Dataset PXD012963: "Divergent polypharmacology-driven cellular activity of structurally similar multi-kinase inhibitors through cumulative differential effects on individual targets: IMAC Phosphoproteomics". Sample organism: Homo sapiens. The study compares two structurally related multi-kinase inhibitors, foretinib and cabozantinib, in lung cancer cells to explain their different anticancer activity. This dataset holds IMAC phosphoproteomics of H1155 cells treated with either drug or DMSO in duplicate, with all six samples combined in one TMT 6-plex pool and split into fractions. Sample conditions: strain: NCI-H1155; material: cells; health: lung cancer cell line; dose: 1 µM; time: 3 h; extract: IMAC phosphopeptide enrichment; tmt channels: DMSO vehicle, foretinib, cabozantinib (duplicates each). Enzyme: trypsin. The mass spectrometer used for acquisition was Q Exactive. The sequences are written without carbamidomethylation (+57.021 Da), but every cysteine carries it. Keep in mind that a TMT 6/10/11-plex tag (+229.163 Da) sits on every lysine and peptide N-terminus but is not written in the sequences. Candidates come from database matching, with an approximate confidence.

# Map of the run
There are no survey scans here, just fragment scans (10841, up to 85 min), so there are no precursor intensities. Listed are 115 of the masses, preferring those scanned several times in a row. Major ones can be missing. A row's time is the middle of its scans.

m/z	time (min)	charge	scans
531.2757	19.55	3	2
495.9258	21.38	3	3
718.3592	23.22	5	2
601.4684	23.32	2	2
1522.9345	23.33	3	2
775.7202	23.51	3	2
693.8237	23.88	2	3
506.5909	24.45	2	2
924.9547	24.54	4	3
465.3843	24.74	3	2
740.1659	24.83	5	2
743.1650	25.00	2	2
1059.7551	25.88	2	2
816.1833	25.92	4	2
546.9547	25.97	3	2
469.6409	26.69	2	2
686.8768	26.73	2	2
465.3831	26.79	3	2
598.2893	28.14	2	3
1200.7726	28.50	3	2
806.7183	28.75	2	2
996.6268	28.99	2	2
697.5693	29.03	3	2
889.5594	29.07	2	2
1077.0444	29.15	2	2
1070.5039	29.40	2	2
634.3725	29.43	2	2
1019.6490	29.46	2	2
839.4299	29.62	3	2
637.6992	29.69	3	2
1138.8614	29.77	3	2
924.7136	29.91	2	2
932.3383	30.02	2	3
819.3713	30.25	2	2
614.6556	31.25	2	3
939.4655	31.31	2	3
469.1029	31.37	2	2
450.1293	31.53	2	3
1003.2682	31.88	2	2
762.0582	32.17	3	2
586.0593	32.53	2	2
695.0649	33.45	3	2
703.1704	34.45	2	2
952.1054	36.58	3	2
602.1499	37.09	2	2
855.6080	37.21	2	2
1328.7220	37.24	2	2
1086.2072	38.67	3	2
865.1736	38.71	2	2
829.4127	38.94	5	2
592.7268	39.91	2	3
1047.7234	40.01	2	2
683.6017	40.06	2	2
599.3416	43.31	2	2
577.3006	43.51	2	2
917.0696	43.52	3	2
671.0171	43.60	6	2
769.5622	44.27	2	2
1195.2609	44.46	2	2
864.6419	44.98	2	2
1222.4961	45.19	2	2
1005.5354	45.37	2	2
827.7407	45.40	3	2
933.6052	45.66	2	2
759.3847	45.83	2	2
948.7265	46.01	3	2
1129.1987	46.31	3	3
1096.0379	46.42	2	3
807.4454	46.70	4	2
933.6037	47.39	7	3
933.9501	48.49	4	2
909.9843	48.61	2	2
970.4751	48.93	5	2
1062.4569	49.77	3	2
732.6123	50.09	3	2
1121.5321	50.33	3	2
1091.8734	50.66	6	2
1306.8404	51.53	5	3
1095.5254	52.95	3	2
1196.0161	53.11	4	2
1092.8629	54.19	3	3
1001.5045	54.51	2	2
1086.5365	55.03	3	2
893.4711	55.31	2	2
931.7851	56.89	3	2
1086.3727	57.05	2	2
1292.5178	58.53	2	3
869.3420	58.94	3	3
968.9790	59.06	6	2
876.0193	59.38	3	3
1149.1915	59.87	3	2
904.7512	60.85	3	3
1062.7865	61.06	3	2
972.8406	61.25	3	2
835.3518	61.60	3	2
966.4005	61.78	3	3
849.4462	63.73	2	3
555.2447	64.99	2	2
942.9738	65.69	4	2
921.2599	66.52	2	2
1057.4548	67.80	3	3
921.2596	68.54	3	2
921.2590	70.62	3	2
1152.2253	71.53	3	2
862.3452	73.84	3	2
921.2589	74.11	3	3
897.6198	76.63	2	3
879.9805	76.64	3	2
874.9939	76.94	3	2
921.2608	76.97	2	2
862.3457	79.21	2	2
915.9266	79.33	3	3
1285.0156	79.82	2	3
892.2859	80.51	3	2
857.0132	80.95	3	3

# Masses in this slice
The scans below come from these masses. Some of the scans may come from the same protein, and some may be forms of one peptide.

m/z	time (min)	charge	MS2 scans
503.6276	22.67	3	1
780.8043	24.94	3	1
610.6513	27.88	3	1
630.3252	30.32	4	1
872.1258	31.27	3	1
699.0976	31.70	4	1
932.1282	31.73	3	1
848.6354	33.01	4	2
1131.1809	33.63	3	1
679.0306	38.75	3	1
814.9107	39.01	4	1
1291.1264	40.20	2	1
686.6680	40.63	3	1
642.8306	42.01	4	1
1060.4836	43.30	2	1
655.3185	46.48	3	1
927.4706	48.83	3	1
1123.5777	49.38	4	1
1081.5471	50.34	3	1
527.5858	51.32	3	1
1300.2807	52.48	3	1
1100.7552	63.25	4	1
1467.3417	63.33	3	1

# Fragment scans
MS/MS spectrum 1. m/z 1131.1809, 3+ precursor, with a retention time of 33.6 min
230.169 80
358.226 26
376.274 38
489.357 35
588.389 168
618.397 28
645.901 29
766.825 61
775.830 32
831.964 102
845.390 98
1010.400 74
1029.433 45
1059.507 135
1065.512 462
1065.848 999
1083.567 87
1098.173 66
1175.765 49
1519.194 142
Peak annotations: 230.17 [tag ion]; 358.23 [b1]; 376.27 [y1]; 489.36 [y2]; 588.39 [y6^2+]; 618.40 [y3]; 645.90 [y7^2+]; 831.96 [y10^2+]; 845.39 [b6]; 1029.43 [b8-98]; 1083.57 [y14-98^2+]; 1175.77 [y6]
Leading candidate: QNGSNDS(ph)DRYS(ph)DNEEDSKIELK with an M+1 precursor [medium]; alternatively QNGSNDS(ph)DRY(ph)SDNEEDSKIELK with an M+1 precursor [very low]
Positional isomers that this scan does not fully resolve.

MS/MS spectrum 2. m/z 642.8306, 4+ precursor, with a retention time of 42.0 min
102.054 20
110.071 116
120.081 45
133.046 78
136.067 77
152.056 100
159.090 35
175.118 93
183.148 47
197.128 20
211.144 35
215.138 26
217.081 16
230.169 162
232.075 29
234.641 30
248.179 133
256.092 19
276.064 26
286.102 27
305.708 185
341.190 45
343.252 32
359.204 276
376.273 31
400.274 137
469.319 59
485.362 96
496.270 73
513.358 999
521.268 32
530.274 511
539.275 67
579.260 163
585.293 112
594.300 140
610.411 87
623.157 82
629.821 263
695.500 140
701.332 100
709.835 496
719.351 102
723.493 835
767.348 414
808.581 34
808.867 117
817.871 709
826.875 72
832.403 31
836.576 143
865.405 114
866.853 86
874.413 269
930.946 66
Peak annotations: 110.07 [imm H]; 175.12 [y1]; 183.15 [int LP-28]; 197.13 [int LT-18]; 211.14 [int LP]; 215.14 [int LT]; 217.08 [int TD]; 230.17 [tag ion]; 232.08 [int CA]; 276.06 [int DC]; 341.19 [y3-18]; 343.25 [b1]; 359.20 [y3]; 400.27 [b2]; 485.36 [a3]; 513.36 [b3]; 530.27 [y10-98^2+]; 579.26 [y10^2+]; 594.30 [y11-98^2+]; 610.41 [b4]; 629.82 [y12-98^2+]; 695.50 [a5]; 709.84 [y13-98^2+]; 719.35 [y7-98]; 723.49 [b5]; 767.35 [y14-98^2+]; 808.58 [a6]; 817.87 [y15-98^2+]; 836.58 [b6]; 866.85 [y15^2+]; 874.41 [y16-98^2+]; 930.95 [y17-98^2+]
Leading candidate: LGLPLLTDCAQPSRPHGS(ph)PSR [fairly high]

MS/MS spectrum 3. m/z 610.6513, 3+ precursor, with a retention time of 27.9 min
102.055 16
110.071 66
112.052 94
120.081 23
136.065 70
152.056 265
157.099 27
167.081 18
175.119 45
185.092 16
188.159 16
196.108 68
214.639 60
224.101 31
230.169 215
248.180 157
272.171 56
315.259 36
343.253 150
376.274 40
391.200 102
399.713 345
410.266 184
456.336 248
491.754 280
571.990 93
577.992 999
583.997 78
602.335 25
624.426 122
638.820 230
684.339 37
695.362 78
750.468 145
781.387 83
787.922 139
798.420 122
Peak annotations: 102.06 [imm E]; 167.08 [int PS-18]; 175.12 [y1]; 185.09 [int PS]; 214.64 [y3^2+]; 230.17 [tag ion]; 272.17 [y2]; 315.26 [a1]; 343.25 [b1]; 391.20 [y7-17^2+]; 399.71 [y7^2+]; 456.34 [b2]; 491.75 [y9^2+]; 577.99 [precursor-98^3+]; 624.43 [b4]; 638.82 [y13-98^2+]; 684.34 [y6-17]; 695.36 [y14-98^2+]; 750.47 [b6-98]; 781.39 [y7-17]; 798.42 [y7]
Leading candidate: LLPAGS(ph)PSPGSERPR [fairly high]

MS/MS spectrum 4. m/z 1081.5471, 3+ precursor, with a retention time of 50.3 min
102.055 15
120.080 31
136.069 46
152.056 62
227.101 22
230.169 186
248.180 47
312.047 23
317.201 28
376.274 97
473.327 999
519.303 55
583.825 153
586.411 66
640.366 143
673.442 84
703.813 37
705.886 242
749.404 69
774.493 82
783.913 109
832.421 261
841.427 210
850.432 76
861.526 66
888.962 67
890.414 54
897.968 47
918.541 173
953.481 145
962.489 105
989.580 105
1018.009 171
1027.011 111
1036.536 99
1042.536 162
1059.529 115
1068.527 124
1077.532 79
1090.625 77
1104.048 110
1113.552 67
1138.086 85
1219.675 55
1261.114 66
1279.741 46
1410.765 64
Peak annotations: 102.06 [imm E]; 120.08 [imm F]; 230.17 [tag ion]; 317.20 [b1]; 376.27 [y1]; 473.33 [y2]; 519.30 [b5^2+]; 583.83 [b6^2+]; 586.41 [y3]; 640.37 [b7^2+]; 673.44 [y4]; 705.89 [b8^2+]; 749.40 [b9^2+]; 774.49 [y5]; 783.91 [b10-98^2+]; 841.43 [b11-98^2+]; 861.53 [y6]; 890.41 [b11^2+]; 897.97 [b12-98^2+]; 918.54 [y7]; 962.49 [b13-98^2+]; 989.58 [y8]; 1027.01 [b14-98^2+]; 1077.53 [b15-98^2+]; 1090.63 [y9]; 1219.68 [y10]; 1410.77 [b8]
Leading candidate: SFSKEELMSS(ph)DLEETAGSTSIPK with an M+2 precursor [fairly high]; alternatively SFSKEELMS(ph)SDLEETAGSTSIPK with an M+2 precursor [very low]
Positional isomers that this scan does not fully resolve.

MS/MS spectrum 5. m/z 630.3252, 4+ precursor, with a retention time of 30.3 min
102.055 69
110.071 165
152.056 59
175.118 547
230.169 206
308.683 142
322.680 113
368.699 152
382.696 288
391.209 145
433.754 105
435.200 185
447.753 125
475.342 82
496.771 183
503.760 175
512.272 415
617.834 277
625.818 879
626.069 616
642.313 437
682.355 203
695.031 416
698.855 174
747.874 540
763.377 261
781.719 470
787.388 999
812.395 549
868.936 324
Peak annotations: 102.06 [imm E]; 110.07 [imm H]; 175.12 [y1]; 230.17 [tag ion]; 322.68 [b3^2+]; 382.70 [b4-17^2+]; 391.21 [b4^2+]; 435.20 [y3]; 447.75 [b5^2+]; 496.77 [y6^2+]; 503.76 [b6-17^2+]; 512.27 [b6^2+]; 617.83 [y8^2+]; 625.82 [precursor-17^4+]; 626.07 [precursor-17^4+ iso1]; 642.31 [b8^2+]; 682.36 [y9^2+]; 695.03 [b13^3+]; 698.86 [b9^2+]; 747.87 [y10^2+]; 763.38 [b10^2+]; 781.72 [b15^3+]; 812.40 [y11^2+]; 868.94 [y12^2+]
Leading candidate: EREHLEMELEKAEMER with an M+1 precursor [high]

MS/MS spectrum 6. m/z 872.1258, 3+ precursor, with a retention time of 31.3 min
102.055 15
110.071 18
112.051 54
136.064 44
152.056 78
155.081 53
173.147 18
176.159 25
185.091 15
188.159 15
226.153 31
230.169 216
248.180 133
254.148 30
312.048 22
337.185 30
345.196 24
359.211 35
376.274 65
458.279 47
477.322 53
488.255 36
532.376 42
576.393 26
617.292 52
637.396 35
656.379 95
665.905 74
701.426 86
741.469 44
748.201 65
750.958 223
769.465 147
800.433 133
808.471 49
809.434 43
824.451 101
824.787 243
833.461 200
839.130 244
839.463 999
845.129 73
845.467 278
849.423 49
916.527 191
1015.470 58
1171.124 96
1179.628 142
Peak annotations: 102.06 [imm E]; 230.17 [tag ion]; 359.21 [b1]; 376.27 [y1]; 477.32 [y2]; 488.26 [b2]; 576.39 [y3]; 617.29 [b3]; 637.40 [y7^2+]; 665.91 [y8^2+]; 701.43 [y9^2+]; 750.96 [y10^2+]; 800.43 [b11-98^2+]; 808.47 [y11^2+]; 839.13 [precursor-98^3+]; 839.46 [precursor-98^3+ iso1]; 849.42 [b11^2+]; 916.53 [y6]; 1015.47 [b7-98]
Leading candidate: EEETS(ph)IDVAGKPNEVTK with an M+1 precursor [low]; alternatively EEET(ph)SIDVAGKPNEVTK with an M+1 precursor [low]
Positional isomers that this scan does not fully resolve.

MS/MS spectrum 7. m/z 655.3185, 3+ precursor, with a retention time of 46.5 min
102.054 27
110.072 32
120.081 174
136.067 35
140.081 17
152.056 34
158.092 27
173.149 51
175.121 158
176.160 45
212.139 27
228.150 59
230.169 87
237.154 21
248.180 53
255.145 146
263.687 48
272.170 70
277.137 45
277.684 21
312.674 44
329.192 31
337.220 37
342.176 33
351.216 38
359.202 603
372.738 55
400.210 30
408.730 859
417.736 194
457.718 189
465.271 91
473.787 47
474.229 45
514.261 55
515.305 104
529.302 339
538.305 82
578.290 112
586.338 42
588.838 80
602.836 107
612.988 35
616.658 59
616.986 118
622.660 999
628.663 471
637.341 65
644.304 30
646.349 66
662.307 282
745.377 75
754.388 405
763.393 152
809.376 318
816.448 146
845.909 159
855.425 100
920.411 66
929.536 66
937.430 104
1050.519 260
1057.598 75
Peak annotations: 120.08 [imm F]; 158.09 [y1-17]; 228.15 [b2-98^2+]; 230.17 [tag ion]; 255.15 [y2-17]; 272.17 [y2]; 277.14 [b2^2+]; 277.68 [b3-98^2+]; 342.18 [y3-17]; 351.22 [b4-98^2+]; 359.20 [y3]; 408.73 [b5-98^2+]; 457.72 [b5^2+]; 465.27 [b6-98^2+]; 474.23 [y4]; 514.26 [b6^2+]; 529.30 [b7-98^2+]; 578.29 [b7^2+]; 602.84 [b8-98^2+]; 622.66 [precursor-98^3+]; 646.35 [b9-98^2+]; 662.31 [y6]; 754.39 [b11-98^2+]; 809.38 [y7]; 816.45 [b5-98]; 920.41 [y8-17]; 929.54 [b6-98]; 937.43 [y8]; 1050.52 [y9]; 1057.60 [b7-98]
Leading candidate: S(ph)RVFDLQFSTDSPR [high]

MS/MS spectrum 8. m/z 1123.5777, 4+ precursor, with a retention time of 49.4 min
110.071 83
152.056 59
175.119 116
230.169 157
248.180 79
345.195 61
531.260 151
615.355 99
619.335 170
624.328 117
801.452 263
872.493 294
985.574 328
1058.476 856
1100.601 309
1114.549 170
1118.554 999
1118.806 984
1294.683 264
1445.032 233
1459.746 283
Peak annotations: 110.07 [imm H]; 175.12 [y1]; 230.17 [tag ion]; 345.20 [b1]; 531.26 [b3]; 615.36 [y5]; 619.34 [y11^2+]; 624.33 [b7^2+]; 801.45 [y7]; 872.49 [y8]; 985.57 [y9]; 1100.60 [y10]; 1118.81 [precursor-17^4+]; 1294.68 [y12]; 1459.75 [b19^2+]
Leading candidate: DADETKEWIEEKNQALNTDNYGHDLASVQALQR with an M+2 precursor [medium]

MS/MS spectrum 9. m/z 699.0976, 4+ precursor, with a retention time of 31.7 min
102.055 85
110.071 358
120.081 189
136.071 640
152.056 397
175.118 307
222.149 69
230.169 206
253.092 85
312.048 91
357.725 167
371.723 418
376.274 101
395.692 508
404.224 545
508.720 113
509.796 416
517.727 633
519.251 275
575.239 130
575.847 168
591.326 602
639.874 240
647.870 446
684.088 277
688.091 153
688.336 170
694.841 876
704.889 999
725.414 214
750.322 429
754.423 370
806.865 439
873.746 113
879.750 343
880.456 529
Peak annotations: 102.06 [imm E]; 110.07 [imm H]; 175.12 [y1]; 222.15 [b2^2+]; 230.17 [tag ion]; 253.09 [int HD]; 371.72 [b5^2+]; 395.69 [y6^2+]; 404.22 [y3]; 508.72 [y8-18^2+]; 509.80 [b7^2+]; 517.73 [y8^2+]; 519.25 [y4]; 575.24 [y9^2+]; 591.33 [b8^2+]; 647.87 [b9^2+]; 694.84 [precursor-17^4+]; 704.89 [b10^2+]; 725.41 [b5-17]; 750.32 [y12^2+]; 754.42 [b11^2+]; 806.87 [y13^2+]
Leading candidate: GRGLEYLYLNVHDEDRDDQTR [high]

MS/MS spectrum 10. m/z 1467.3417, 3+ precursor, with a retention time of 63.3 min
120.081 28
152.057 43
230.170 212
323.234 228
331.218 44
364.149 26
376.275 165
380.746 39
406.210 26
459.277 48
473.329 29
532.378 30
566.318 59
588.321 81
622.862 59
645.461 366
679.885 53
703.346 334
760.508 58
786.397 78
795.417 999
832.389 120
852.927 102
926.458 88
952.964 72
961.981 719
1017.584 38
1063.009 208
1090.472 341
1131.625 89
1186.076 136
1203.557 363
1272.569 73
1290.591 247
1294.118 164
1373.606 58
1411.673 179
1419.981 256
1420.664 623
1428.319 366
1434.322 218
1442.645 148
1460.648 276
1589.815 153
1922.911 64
Peak annotations: 120.08 [imm F]; 230.17 [tag ion]; 323.23 [y3^2+]; 331.22 [b1]; 364.15 [int SEF]; 376.28 [y1]; 380.75 [y4^2+]; 459.28 [b2]; 532.38 [y2]; 566.32 [y7^2+]; 588.32 [b3]; 622.86 [y8^2+]; 645.46 [y3]; 679.89 [y9^2+]; 703.35 [b4]; 795.42 [y11^2+]; 832.39 [b5]; 852.93 [y12^2+]; 926.46 [y13^2+]; 952.96 [y14-18^2+]; 961.98 [y14^2+]; 1017.58 [y6]; 1063.01 [y16^2+]; 1090.47 [b7]; 1131.63 [y7]; 1186.08 [y18^2+]; 1203.56 [b8]; 1272.57 [b9-18]; 1290.59 [b9]; 1294.12 [y20^2+]; 1373.61 [b10-18]; 1411.67 [y23-18^2+]; 1460.65 [precursor-18^3+]; 1589.82 [y11]
Leading candidate: TQEDEEEISTS(ph)PGVSEFVSDAFDACNLNQEDLRK with an M+2 precursor [fairly high]; alternatively TQEDEEEIST(ph)SPGVSEFVSDAFDACNLNQEDLRK with an M+2 precursor [very low]
Positional isomers that this scan does not fully resolve.

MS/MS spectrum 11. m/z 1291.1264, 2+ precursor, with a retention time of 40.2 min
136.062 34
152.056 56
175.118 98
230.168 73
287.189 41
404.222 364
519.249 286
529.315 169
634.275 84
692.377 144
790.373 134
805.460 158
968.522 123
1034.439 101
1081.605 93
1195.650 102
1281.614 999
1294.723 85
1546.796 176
Peak annotations: 175.12 [y1]; 230.17 [tag ion]; 287.19 [b1]; 404.22 [y3]; 519.25 [y4]; 529.32 [b3]; 634.28 [y5]; 692.38 [b4]; 790.37 [y6]; 805.46 [b5]; 968.52 [b6]; 1034.44 [y8]; 1081.61 [b7]; 1195.65 [b8]; 1281.61 [precursor-18^2+]; 1294.72 [b9]; 1546.80 [b11]
Leading candidate: GLEYLYLNVHDEDRDDQTR with an M+1 precursor [high]

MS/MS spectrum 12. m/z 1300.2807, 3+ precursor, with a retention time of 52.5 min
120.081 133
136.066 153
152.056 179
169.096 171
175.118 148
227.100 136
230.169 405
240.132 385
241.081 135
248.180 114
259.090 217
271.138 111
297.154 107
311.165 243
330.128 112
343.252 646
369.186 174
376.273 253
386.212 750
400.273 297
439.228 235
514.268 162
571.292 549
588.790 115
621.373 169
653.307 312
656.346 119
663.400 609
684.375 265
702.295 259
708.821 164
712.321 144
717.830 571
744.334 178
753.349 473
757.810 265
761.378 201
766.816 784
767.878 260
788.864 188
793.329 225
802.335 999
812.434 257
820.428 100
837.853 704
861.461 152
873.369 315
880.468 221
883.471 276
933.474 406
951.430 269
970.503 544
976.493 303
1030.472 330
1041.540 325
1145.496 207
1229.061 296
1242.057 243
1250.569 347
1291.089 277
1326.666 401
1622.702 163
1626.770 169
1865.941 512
Peak annotations: 175.12 [y1]; 230.17 [tag ion]; 240.13 [int APA]; 271.14 [int AAAG]; 297.15 [int AGAP]; 330.13 [int EEA]; 369.19 [y3-17]; 386.21 [y3]; 439.23 [int PAAAGA]; 514.27 [y5]; 571.29 [y6]; 684.38 [y7]; 812.43 [y8]; 883.47 [y9]; 933.47 [y21^2+]; 970.50 [y10]; 1041.54 [y11]; 1326.67 [y14]; 1865.94 [y21]
Leading candidate: MGPPS(ph)PGDDEEEAAAAAGAPAAAGATGDLASAQLGGAPNR [fairly high]

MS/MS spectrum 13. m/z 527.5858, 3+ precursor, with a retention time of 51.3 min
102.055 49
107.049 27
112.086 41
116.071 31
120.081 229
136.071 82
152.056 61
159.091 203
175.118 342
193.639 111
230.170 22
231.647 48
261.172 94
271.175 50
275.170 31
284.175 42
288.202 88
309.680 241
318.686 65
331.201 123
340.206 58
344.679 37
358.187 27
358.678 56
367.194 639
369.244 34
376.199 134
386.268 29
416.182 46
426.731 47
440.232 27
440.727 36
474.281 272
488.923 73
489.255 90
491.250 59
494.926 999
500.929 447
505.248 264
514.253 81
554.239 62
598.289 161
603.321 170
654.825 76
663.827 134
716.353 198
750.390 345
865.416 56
Peak annotations: 102.06 [imm E]; 112.09 [imm R-17]; 120.08 [imm F]; 159.09 [imm W]; 175.12 [y1]; 193.64 [b1^2+]; 230.17 [tag ion]; 271.18 [y2-17]; 275.17 [b2^2+]; 288.20 [y2]; 309.68 [b3-98^2+]; 367.19 [b4-98^2+]; 386.27 [b1]; 416.18 [b4^2+]; 440.73 [b5-98^2+]; 474.28 [y3]; 494.93 [precursor-98^3+]; 505.25 [b6-98^2+]; 554.24 [b6^2+]; 598.29 [b7-98^2+]; 603.32 [y4]; 654.83 [b8-98^2+]; 750.39 [y5]; 865.42 [y6]
Leading candidate: RYS(ph)DFEWLR [high]

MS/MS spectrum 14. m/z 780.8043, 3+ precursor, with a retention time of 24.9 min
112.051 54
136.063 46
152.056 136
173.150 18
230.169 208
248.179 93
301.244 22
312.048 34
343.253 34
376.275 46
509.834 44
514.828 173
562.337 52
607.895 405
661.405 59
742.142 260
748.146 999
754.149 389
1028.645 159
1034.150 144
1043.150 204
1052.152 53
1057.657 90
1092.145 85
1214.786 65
Peak annotations: 230.17 [tag ion]; 343.25 [b1]; 376.28 [y1]; 509.83 [y5^2+]; 514.83 [b6-98^2+]; 562.34 [y3]; 607.90 [y7^2+]; 661.41 [y4]; 748.15 [precursor-98^3+]; 1028.65 [b6-98]; 1214.79 [y7]
Leading candidate: LATKSS(ph)PVKVGEK [fairly high]

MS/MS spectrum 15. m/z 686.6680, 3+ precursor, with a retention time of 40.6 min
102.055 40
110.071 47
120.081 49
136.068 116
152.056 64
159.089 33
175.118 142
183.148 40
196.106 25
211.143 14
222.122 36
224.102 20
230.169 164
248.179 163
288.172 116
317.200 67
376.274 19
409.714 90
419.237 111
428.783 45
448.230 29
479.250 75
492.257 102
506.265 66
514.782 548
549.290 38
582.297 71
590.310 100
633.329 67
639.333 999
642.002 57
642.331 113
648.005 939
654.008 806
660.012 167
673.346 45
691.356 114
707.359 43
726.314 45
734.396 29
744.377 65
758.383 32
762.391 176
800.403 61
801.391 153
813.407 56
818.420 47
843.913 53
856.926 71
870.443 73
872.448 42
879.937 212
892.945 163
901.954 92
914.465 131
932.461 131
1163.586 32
Peak annotations: 102.06 [imm E]; 120.08 [imm F]; 159.09 [imm W]; 175.12 [y1]; 230.17 [tag ion]; 288.17 [y4^2+]; 317.20 [b1]; 409.71 [y7^2+]; 419.24 [y3]; 506.27 [y9-17^2+]; 514.78 [y9^2+]; 549.29 [y10-98^2+]; 590.31 [b3]; 654.01 [precursor-98^3+]; 673.35 [b4-18]; 691.36 [b4]; 734.40 [a5]; 744.38 [b5-18]; 762.39 [b5]; 800.40 [y7-18]; 801.39 [y7-17]; 818.42 [y7]; 932.46 [b7-98]
Leading candidate: SWSTATS(ph)PLGGERPFR [high]

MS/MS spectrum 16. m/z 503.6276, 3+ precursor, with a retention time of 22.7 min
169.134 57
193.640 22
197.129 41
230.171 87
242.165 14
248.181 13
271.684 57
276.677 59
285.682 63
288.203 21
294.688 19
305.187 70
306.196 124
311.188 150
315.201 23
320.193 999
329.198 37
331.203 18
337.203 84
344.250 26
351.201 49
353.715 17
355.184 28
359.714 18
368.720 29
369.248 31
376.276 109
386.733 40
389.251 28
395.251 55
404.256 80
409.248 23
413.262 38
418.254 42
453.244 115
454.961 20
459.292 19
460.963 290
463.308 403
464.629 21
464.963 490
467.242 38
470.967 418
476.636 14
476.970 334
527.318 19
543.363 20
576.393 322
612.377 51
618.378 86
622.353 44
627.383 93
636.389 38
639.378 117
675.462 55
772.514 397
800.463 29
Peak annotations: 169.13 [int PV-28]; 193.64 [b1^2+]; 197.13 [int PV]; 230.17 [tag ion]; 242.17 [b2^2+]; 276.68 [b3-18^2+]; 285.68 [b3^2+]; 320.19 [b4-98^2+]; 368.72 [b5-98^2+]; 376.28 [y1]; 418.25 [b6-98^2+]; 463.31 [y2]; 467.24 [b6^2+]; 470.97 [precursor-98^3+]; 576.39 [y3]; 639.38 [b4-98]; 675.46 [y4]; 772.51 [y5]
Leading candidate: RPSS(ph)PVISK [fairly high]; alternatively RPS(ph)SPVISK [very low]
Positional isomers that this scan does not fully resolve.

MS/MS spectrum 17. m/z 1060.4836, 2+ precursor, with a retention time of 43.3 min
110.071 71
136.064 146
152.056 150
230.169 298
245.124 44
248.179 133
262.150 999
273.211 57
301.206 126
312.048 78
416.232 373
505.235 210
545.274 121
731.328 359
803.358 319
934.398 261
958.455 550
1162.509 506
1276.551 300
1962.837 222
Peak annotations: 230.17 [tag ion]; 245.12 [y2-17]; 262.15 [y2]; 273.21 [a1]; 301.21 [b1]; 416.23 [b2]; 505.24 [y5]; 545.27 [b3]; 731.33 [y7]; 803.36 [b5]; 934.40 [b6]; 958.46 [y9]; 1162.51 [b8]; 1276.55 [b9]
Leading candidate: ADEEEMLDNLPEAGDSR [high]

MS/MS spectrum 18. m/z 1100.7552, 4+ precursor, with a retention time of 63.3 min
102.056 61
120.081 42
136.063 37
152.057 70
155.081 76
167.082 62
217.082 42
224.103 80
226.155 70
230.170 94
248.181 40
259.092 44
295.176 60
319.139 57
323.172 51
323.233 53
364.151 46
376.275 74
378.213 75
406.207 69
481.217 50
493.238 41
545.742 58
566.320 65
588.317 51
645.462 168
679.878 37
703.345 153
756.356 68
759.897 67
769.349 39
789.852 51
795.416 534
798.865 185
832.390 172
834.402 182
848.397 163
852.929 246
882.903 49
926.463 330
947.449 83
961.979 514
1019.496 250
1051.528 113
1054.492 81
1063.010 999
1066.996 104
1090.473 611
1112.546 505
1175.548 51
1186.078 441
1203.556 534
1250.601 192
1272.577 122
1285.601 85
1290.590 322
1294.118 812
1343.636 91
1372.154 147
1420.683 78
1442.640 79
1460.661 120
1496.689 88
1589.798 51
Peak annotations: 102.06 [imm E]; 120.08 [imm F]; 155.08 [int PG]; 217.08 [int SE]; 230.17 [tag ion]; 259.09 [int EE]; 323.23 [y3^2+]; 364.15 [int SEF]; 376.28 [y1]; 566.32 [y7^2+]; 588.32 [b3]; 645.46 [y3]; 679.88 [y9^2+]; 703.35 [b4]; 759.90 [y10^2+]; 795.42 [y11^2+]; 832.39 [b5]; 852.93 [y12^2+]; 926.46 [y13^2+]; 961.98 [y14^2+]; 1019.50 [y15^2+]; 1054.49 [y16-17^2+]; 1063.01 [y16^2+]; 1090.47 [b7]; 1112.55 [y17^2+]; 1186.08 [y18^2+]; 1203.56 [b8]; 1250.60 [y19^2+]; 1272.58 [b9-18]; 1285.60 [y20-17^2+]; 1290.59 [b9]; 1294.12 [y20^2+]; 1372.15 [y22^2+]; 1420.68 [y23^2+]; 1460.66 [b11-98]
Leading candidate: TQEDEEEISTS(ph)PGVSEFVSDAFDACNLNQEDLRK with an M+2 precursor [fairly high]

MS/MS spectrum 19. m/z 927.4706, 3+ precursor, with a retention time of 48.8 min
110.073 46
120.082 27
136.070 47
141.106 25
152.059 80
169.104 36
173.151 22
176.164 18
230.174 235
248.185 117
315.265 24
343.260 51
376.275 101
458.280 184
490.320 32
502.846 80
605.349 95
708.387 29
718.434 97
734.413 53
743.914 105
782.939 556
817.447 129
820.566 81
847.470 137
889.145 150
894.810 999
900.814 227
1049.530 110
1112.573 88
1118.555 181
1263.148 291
Peak annotations: 120.08 [imm F]; 376.28 [y1]; 458.28 [b2]; 502.85 [y5^2+]; 605.35 [b3]; 718.43 [b4]; 734.41 [y9^2+]; 782.94 [y10^2+]; 817.45 [y11-98^2+]; 820.57 [y3]; 847.47 [b5]; 894.81 [precursor-98^3+]; 1049.53 [b7]; 1118.56 [b8-98]
Leading candidate: LDFIESDS(ph)PCSSEALSKK [high]

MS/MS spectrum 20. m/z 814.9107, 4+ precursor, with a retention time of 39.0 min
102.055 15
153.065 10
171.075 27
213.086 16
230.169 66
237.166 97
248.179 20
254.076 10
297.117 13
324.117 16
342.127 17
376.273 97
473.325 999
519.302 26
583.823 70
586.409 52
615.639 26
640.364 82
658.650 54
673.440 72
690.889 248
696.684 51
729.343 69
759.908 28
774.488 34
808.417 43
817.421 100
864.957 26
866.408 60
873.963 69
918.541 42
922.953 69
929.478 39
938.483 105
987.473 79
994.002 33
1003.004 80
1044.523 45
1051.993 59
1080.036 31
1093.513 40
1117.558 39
Peak annotations: 102.06 [imm E]; 230.17 [tag ion]; 237.17 [y2^2+]; 376.27 [y1]; 473.33 [y2]; 519.30 [b5^2+]; 583.82 [b6^2+]; 586.41 [y3]; 640.36 [b7^2+]; 673.44 [y4]; 774.49 [y5]; 918.54 [y7]
Leading candidate: SFSKEELM(ox)SS(ph)DLEETAGSTSIPK [very low]; alternatively SFSKEELM(ox)S(ph)SDLEETAGSTSIPK [very low]; alternatively SFSKEELM(ox)SSDLEET(ph)AGSTSIPK [very low]
Positional isomers that this scan does not fully resolve.

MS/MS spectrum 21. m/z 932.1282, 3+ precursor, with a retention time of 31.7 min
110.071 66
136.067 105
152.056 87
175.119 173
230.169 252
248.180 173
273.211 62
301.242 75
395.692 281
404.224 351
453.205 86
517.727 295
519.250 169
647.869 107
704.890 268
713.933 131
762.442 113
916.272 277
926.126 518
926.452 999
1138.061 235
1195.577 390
Peak annotations: 110.07 [imm H]; 175.12 [y1]; 230.17 [tag ion]; 395.69 [y6^2+]; 404.22 [y3]; 453.21 [y7^2+]; 517.73 [y8^2+]; 519.25 [y4]; 647.87 [b9^2+]; 704.89 [b10^2+]; 926.13 [precursor-17^3+]; 926.45 [precursor-17^3+ iso1]; 1138.06 [b17^2+]; 1195.58 [b18^2+]
Leading candidate: GRGLEYLYLNVHDEDRDDQTR with an M+1 precursor [fairly high]

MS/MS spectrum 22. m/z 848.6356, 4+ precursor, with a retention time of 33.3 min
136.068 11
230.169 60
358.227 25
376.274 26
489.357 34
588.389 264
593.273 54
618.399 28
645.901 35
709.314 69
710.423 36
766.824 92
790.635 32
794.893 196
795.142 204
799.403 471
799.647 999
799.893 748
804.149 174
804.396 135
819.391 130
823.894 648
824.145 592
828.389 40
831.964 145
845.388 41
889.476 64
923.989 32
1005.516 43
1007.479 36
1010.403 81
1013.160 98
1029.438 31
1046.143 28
Peak annotations: 230.17 [tag ion]; 358.23 [b1]; 376.27 [y1]; 489.36 [y2]; 588.39 [y6^2+]; 593.27 [b9-98^2+]; 618.40 [y3]; 645.90 [y7^2+]; 710.42 [y8^2+]; 823.89 [precursor-98^4+]; 824.15 [precursor-98^4+ iso1]; 831.96 [y10^2+]; 845.39 [b6]; 889.48 [y11^2+]; 923.99 [y12-98^2+]; 1005.52 [y13-98^2+]; 1029.44 [b8-98]
Leading candidate: QNGSNDS(ph)DRYS(ph)DNEEDSKIELK with an M+1 precursor [fairly high]

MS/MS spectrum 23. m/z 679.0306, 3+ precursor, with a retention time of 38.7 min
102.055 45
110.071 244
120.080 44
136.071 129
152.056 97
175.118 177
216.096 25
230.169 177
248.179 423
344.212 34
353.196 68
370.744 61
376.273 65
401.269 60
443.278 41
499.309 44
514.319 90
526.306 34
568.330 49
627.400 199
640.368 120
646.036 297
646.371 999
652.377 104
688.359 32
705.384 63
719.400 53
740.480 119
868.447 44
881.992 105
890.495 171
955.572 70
Peak annotations: 110.07 [imm H]; 175.12 [y1]; 230.17 [tag ion]; 344.21 [b1]; 353.20 [y6-98^2+]; 443.28 [b2]; 499.31 [y4]; 514.32 [b3]; 568.33 [y5-98]; 627.40 [b4]; 646.04 [precursor-98^3+]; 646.37 [precursor-98^3+ iso1]; 705.38 [y6-98]; 719.40 [b11-98^2+]; 740.48 [b5]; 868.45 [y7-98]; 955.57 [b7]
Leading candidate: NVALLSQLYHS(ph)PARR with an M+1 precursor [fairly high]

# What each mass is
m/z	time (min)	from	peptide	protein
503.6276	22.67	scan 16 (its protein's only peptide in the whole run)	RPSS(ph)PVISK (site uncertain)	MAP7D2 (rests on one peptide)
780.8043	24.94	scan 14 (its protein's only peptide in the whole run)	LATKSS(ph)PVKVGEK	LIG3 (rests on one peptide)
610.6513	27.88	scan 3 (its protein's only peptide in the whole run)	LLPAGS(ph)PSPGSERPR	HMX2 (rests on one peptide)
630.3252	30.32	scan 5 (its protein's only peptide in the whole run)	EREHLEMELEKAEMER with an M+1 precursor	KTN1 (rests on one peptide)
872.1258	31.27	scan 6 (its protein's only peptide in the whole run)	EEETS(ph)IDVAGKPNEVTK with an M+1 precursor (site uncertain)	SLC16A1 (rests on one peptide)
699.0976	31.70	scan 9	GRGLEYLYLNVHDEDRDDQTR	DYNC1LI1
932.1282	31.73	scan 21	GRGLEYLYLNVHDEDRDDQTR with an M+1 precursor	DYNC1LI1
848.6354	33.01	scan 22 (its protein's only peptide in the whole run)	QNGSNDS(ph)DRYS(ph)DNEEDSKIELK with an M+1 precursor	TMPO (rests on one peptide)
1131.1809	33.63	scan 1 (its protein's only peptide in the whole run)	QNGSNDS(ph)DRYS(ph)DNEEDSKIELK with an M+1 precursor (uncertain)	TMPO, if the peptide is right (rests on one peptide)
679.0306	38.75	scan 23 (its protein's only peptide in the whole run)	NVALLSQLYHS(ph)PARR with an M+1 precursor	ELAVL1 (rests on one peptide)
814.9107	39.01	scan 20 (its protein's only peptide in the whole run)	SFSKEELM(ox)SS(ph)DLEETAGSTSIPK (site uncertain)	NOP56 (rests on one peptide)
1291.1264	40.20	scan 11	GLEYLYLNVHDEDRDDQTR with an M+1 precursor	DYNC1LI1
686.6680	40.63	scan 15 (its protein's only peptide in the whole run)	SWSTATS(ph)PLGGERPFR	LIMCH1 (rests on one peptide)
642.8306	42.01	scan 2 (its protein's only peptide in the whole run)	LGLPLLTDCAQPSRPHGS(ph)PSR	ELL (rests on one peptide)
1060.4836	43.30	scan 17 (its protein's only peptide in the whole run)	ADEEEMLDNLPEAGDSR	UBE2T (rests on one peptide)
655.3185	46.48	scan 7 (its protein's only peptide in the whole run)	S(ph)RVFDLQFSTDSPR	NCAPH (rests on one peptide)
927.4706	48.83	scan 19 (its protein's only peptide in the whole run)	LDFIESDS(ph)PCSSEALSKK	EIF4G3 (rests on one peptide)
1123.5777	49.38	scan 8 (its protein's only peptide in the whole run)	DADETKEWIEEKNQALNTDNYGHDLASVQALQR with an M+2 precursor (uncertain)	SPTAN1, if the peptide is right (rests on one peptide)
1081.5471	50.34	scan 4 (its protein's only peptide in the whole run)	SFSKEELMSS(ph)DLEETAGSTSIPK with an M+2 precursor (site uncertain)	NOP56 (rests on one peptide)
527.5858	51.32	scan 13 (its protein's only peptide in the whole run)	RYS(ph)DFEWLR	SNX3 (rests on one peptide)
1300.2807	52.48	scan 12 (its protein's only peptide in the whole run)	MGPPS(ph)PGDDEEEAAAAAGAPAAAGATGDLASAQLGGAPNR	SP3 (rests on one peptide)
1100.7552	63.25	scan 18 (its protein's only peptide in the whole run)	TQEDEEEISTS(ph)PGVSEFVSDAFDACNLNQEDLRK with an M+2 precursor	SYAP1 (rests on one peptide)
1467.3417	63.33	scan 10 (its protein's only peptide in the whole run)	TQEDEEEISTS(ph)PGVSEFVSDAFDACNLNQEDLRK with an M+2 precursor (site uncertain)	SYAP1 (rests on one peptide)

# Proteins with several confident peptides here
- Scans 9, 11 and 21: 2 peptides of Cytoplasmic dynein 1 light intermediate chain 1 (DYNC1LI1, Q9Y6G9). These scans cover residues 96-116 of its 523 residues.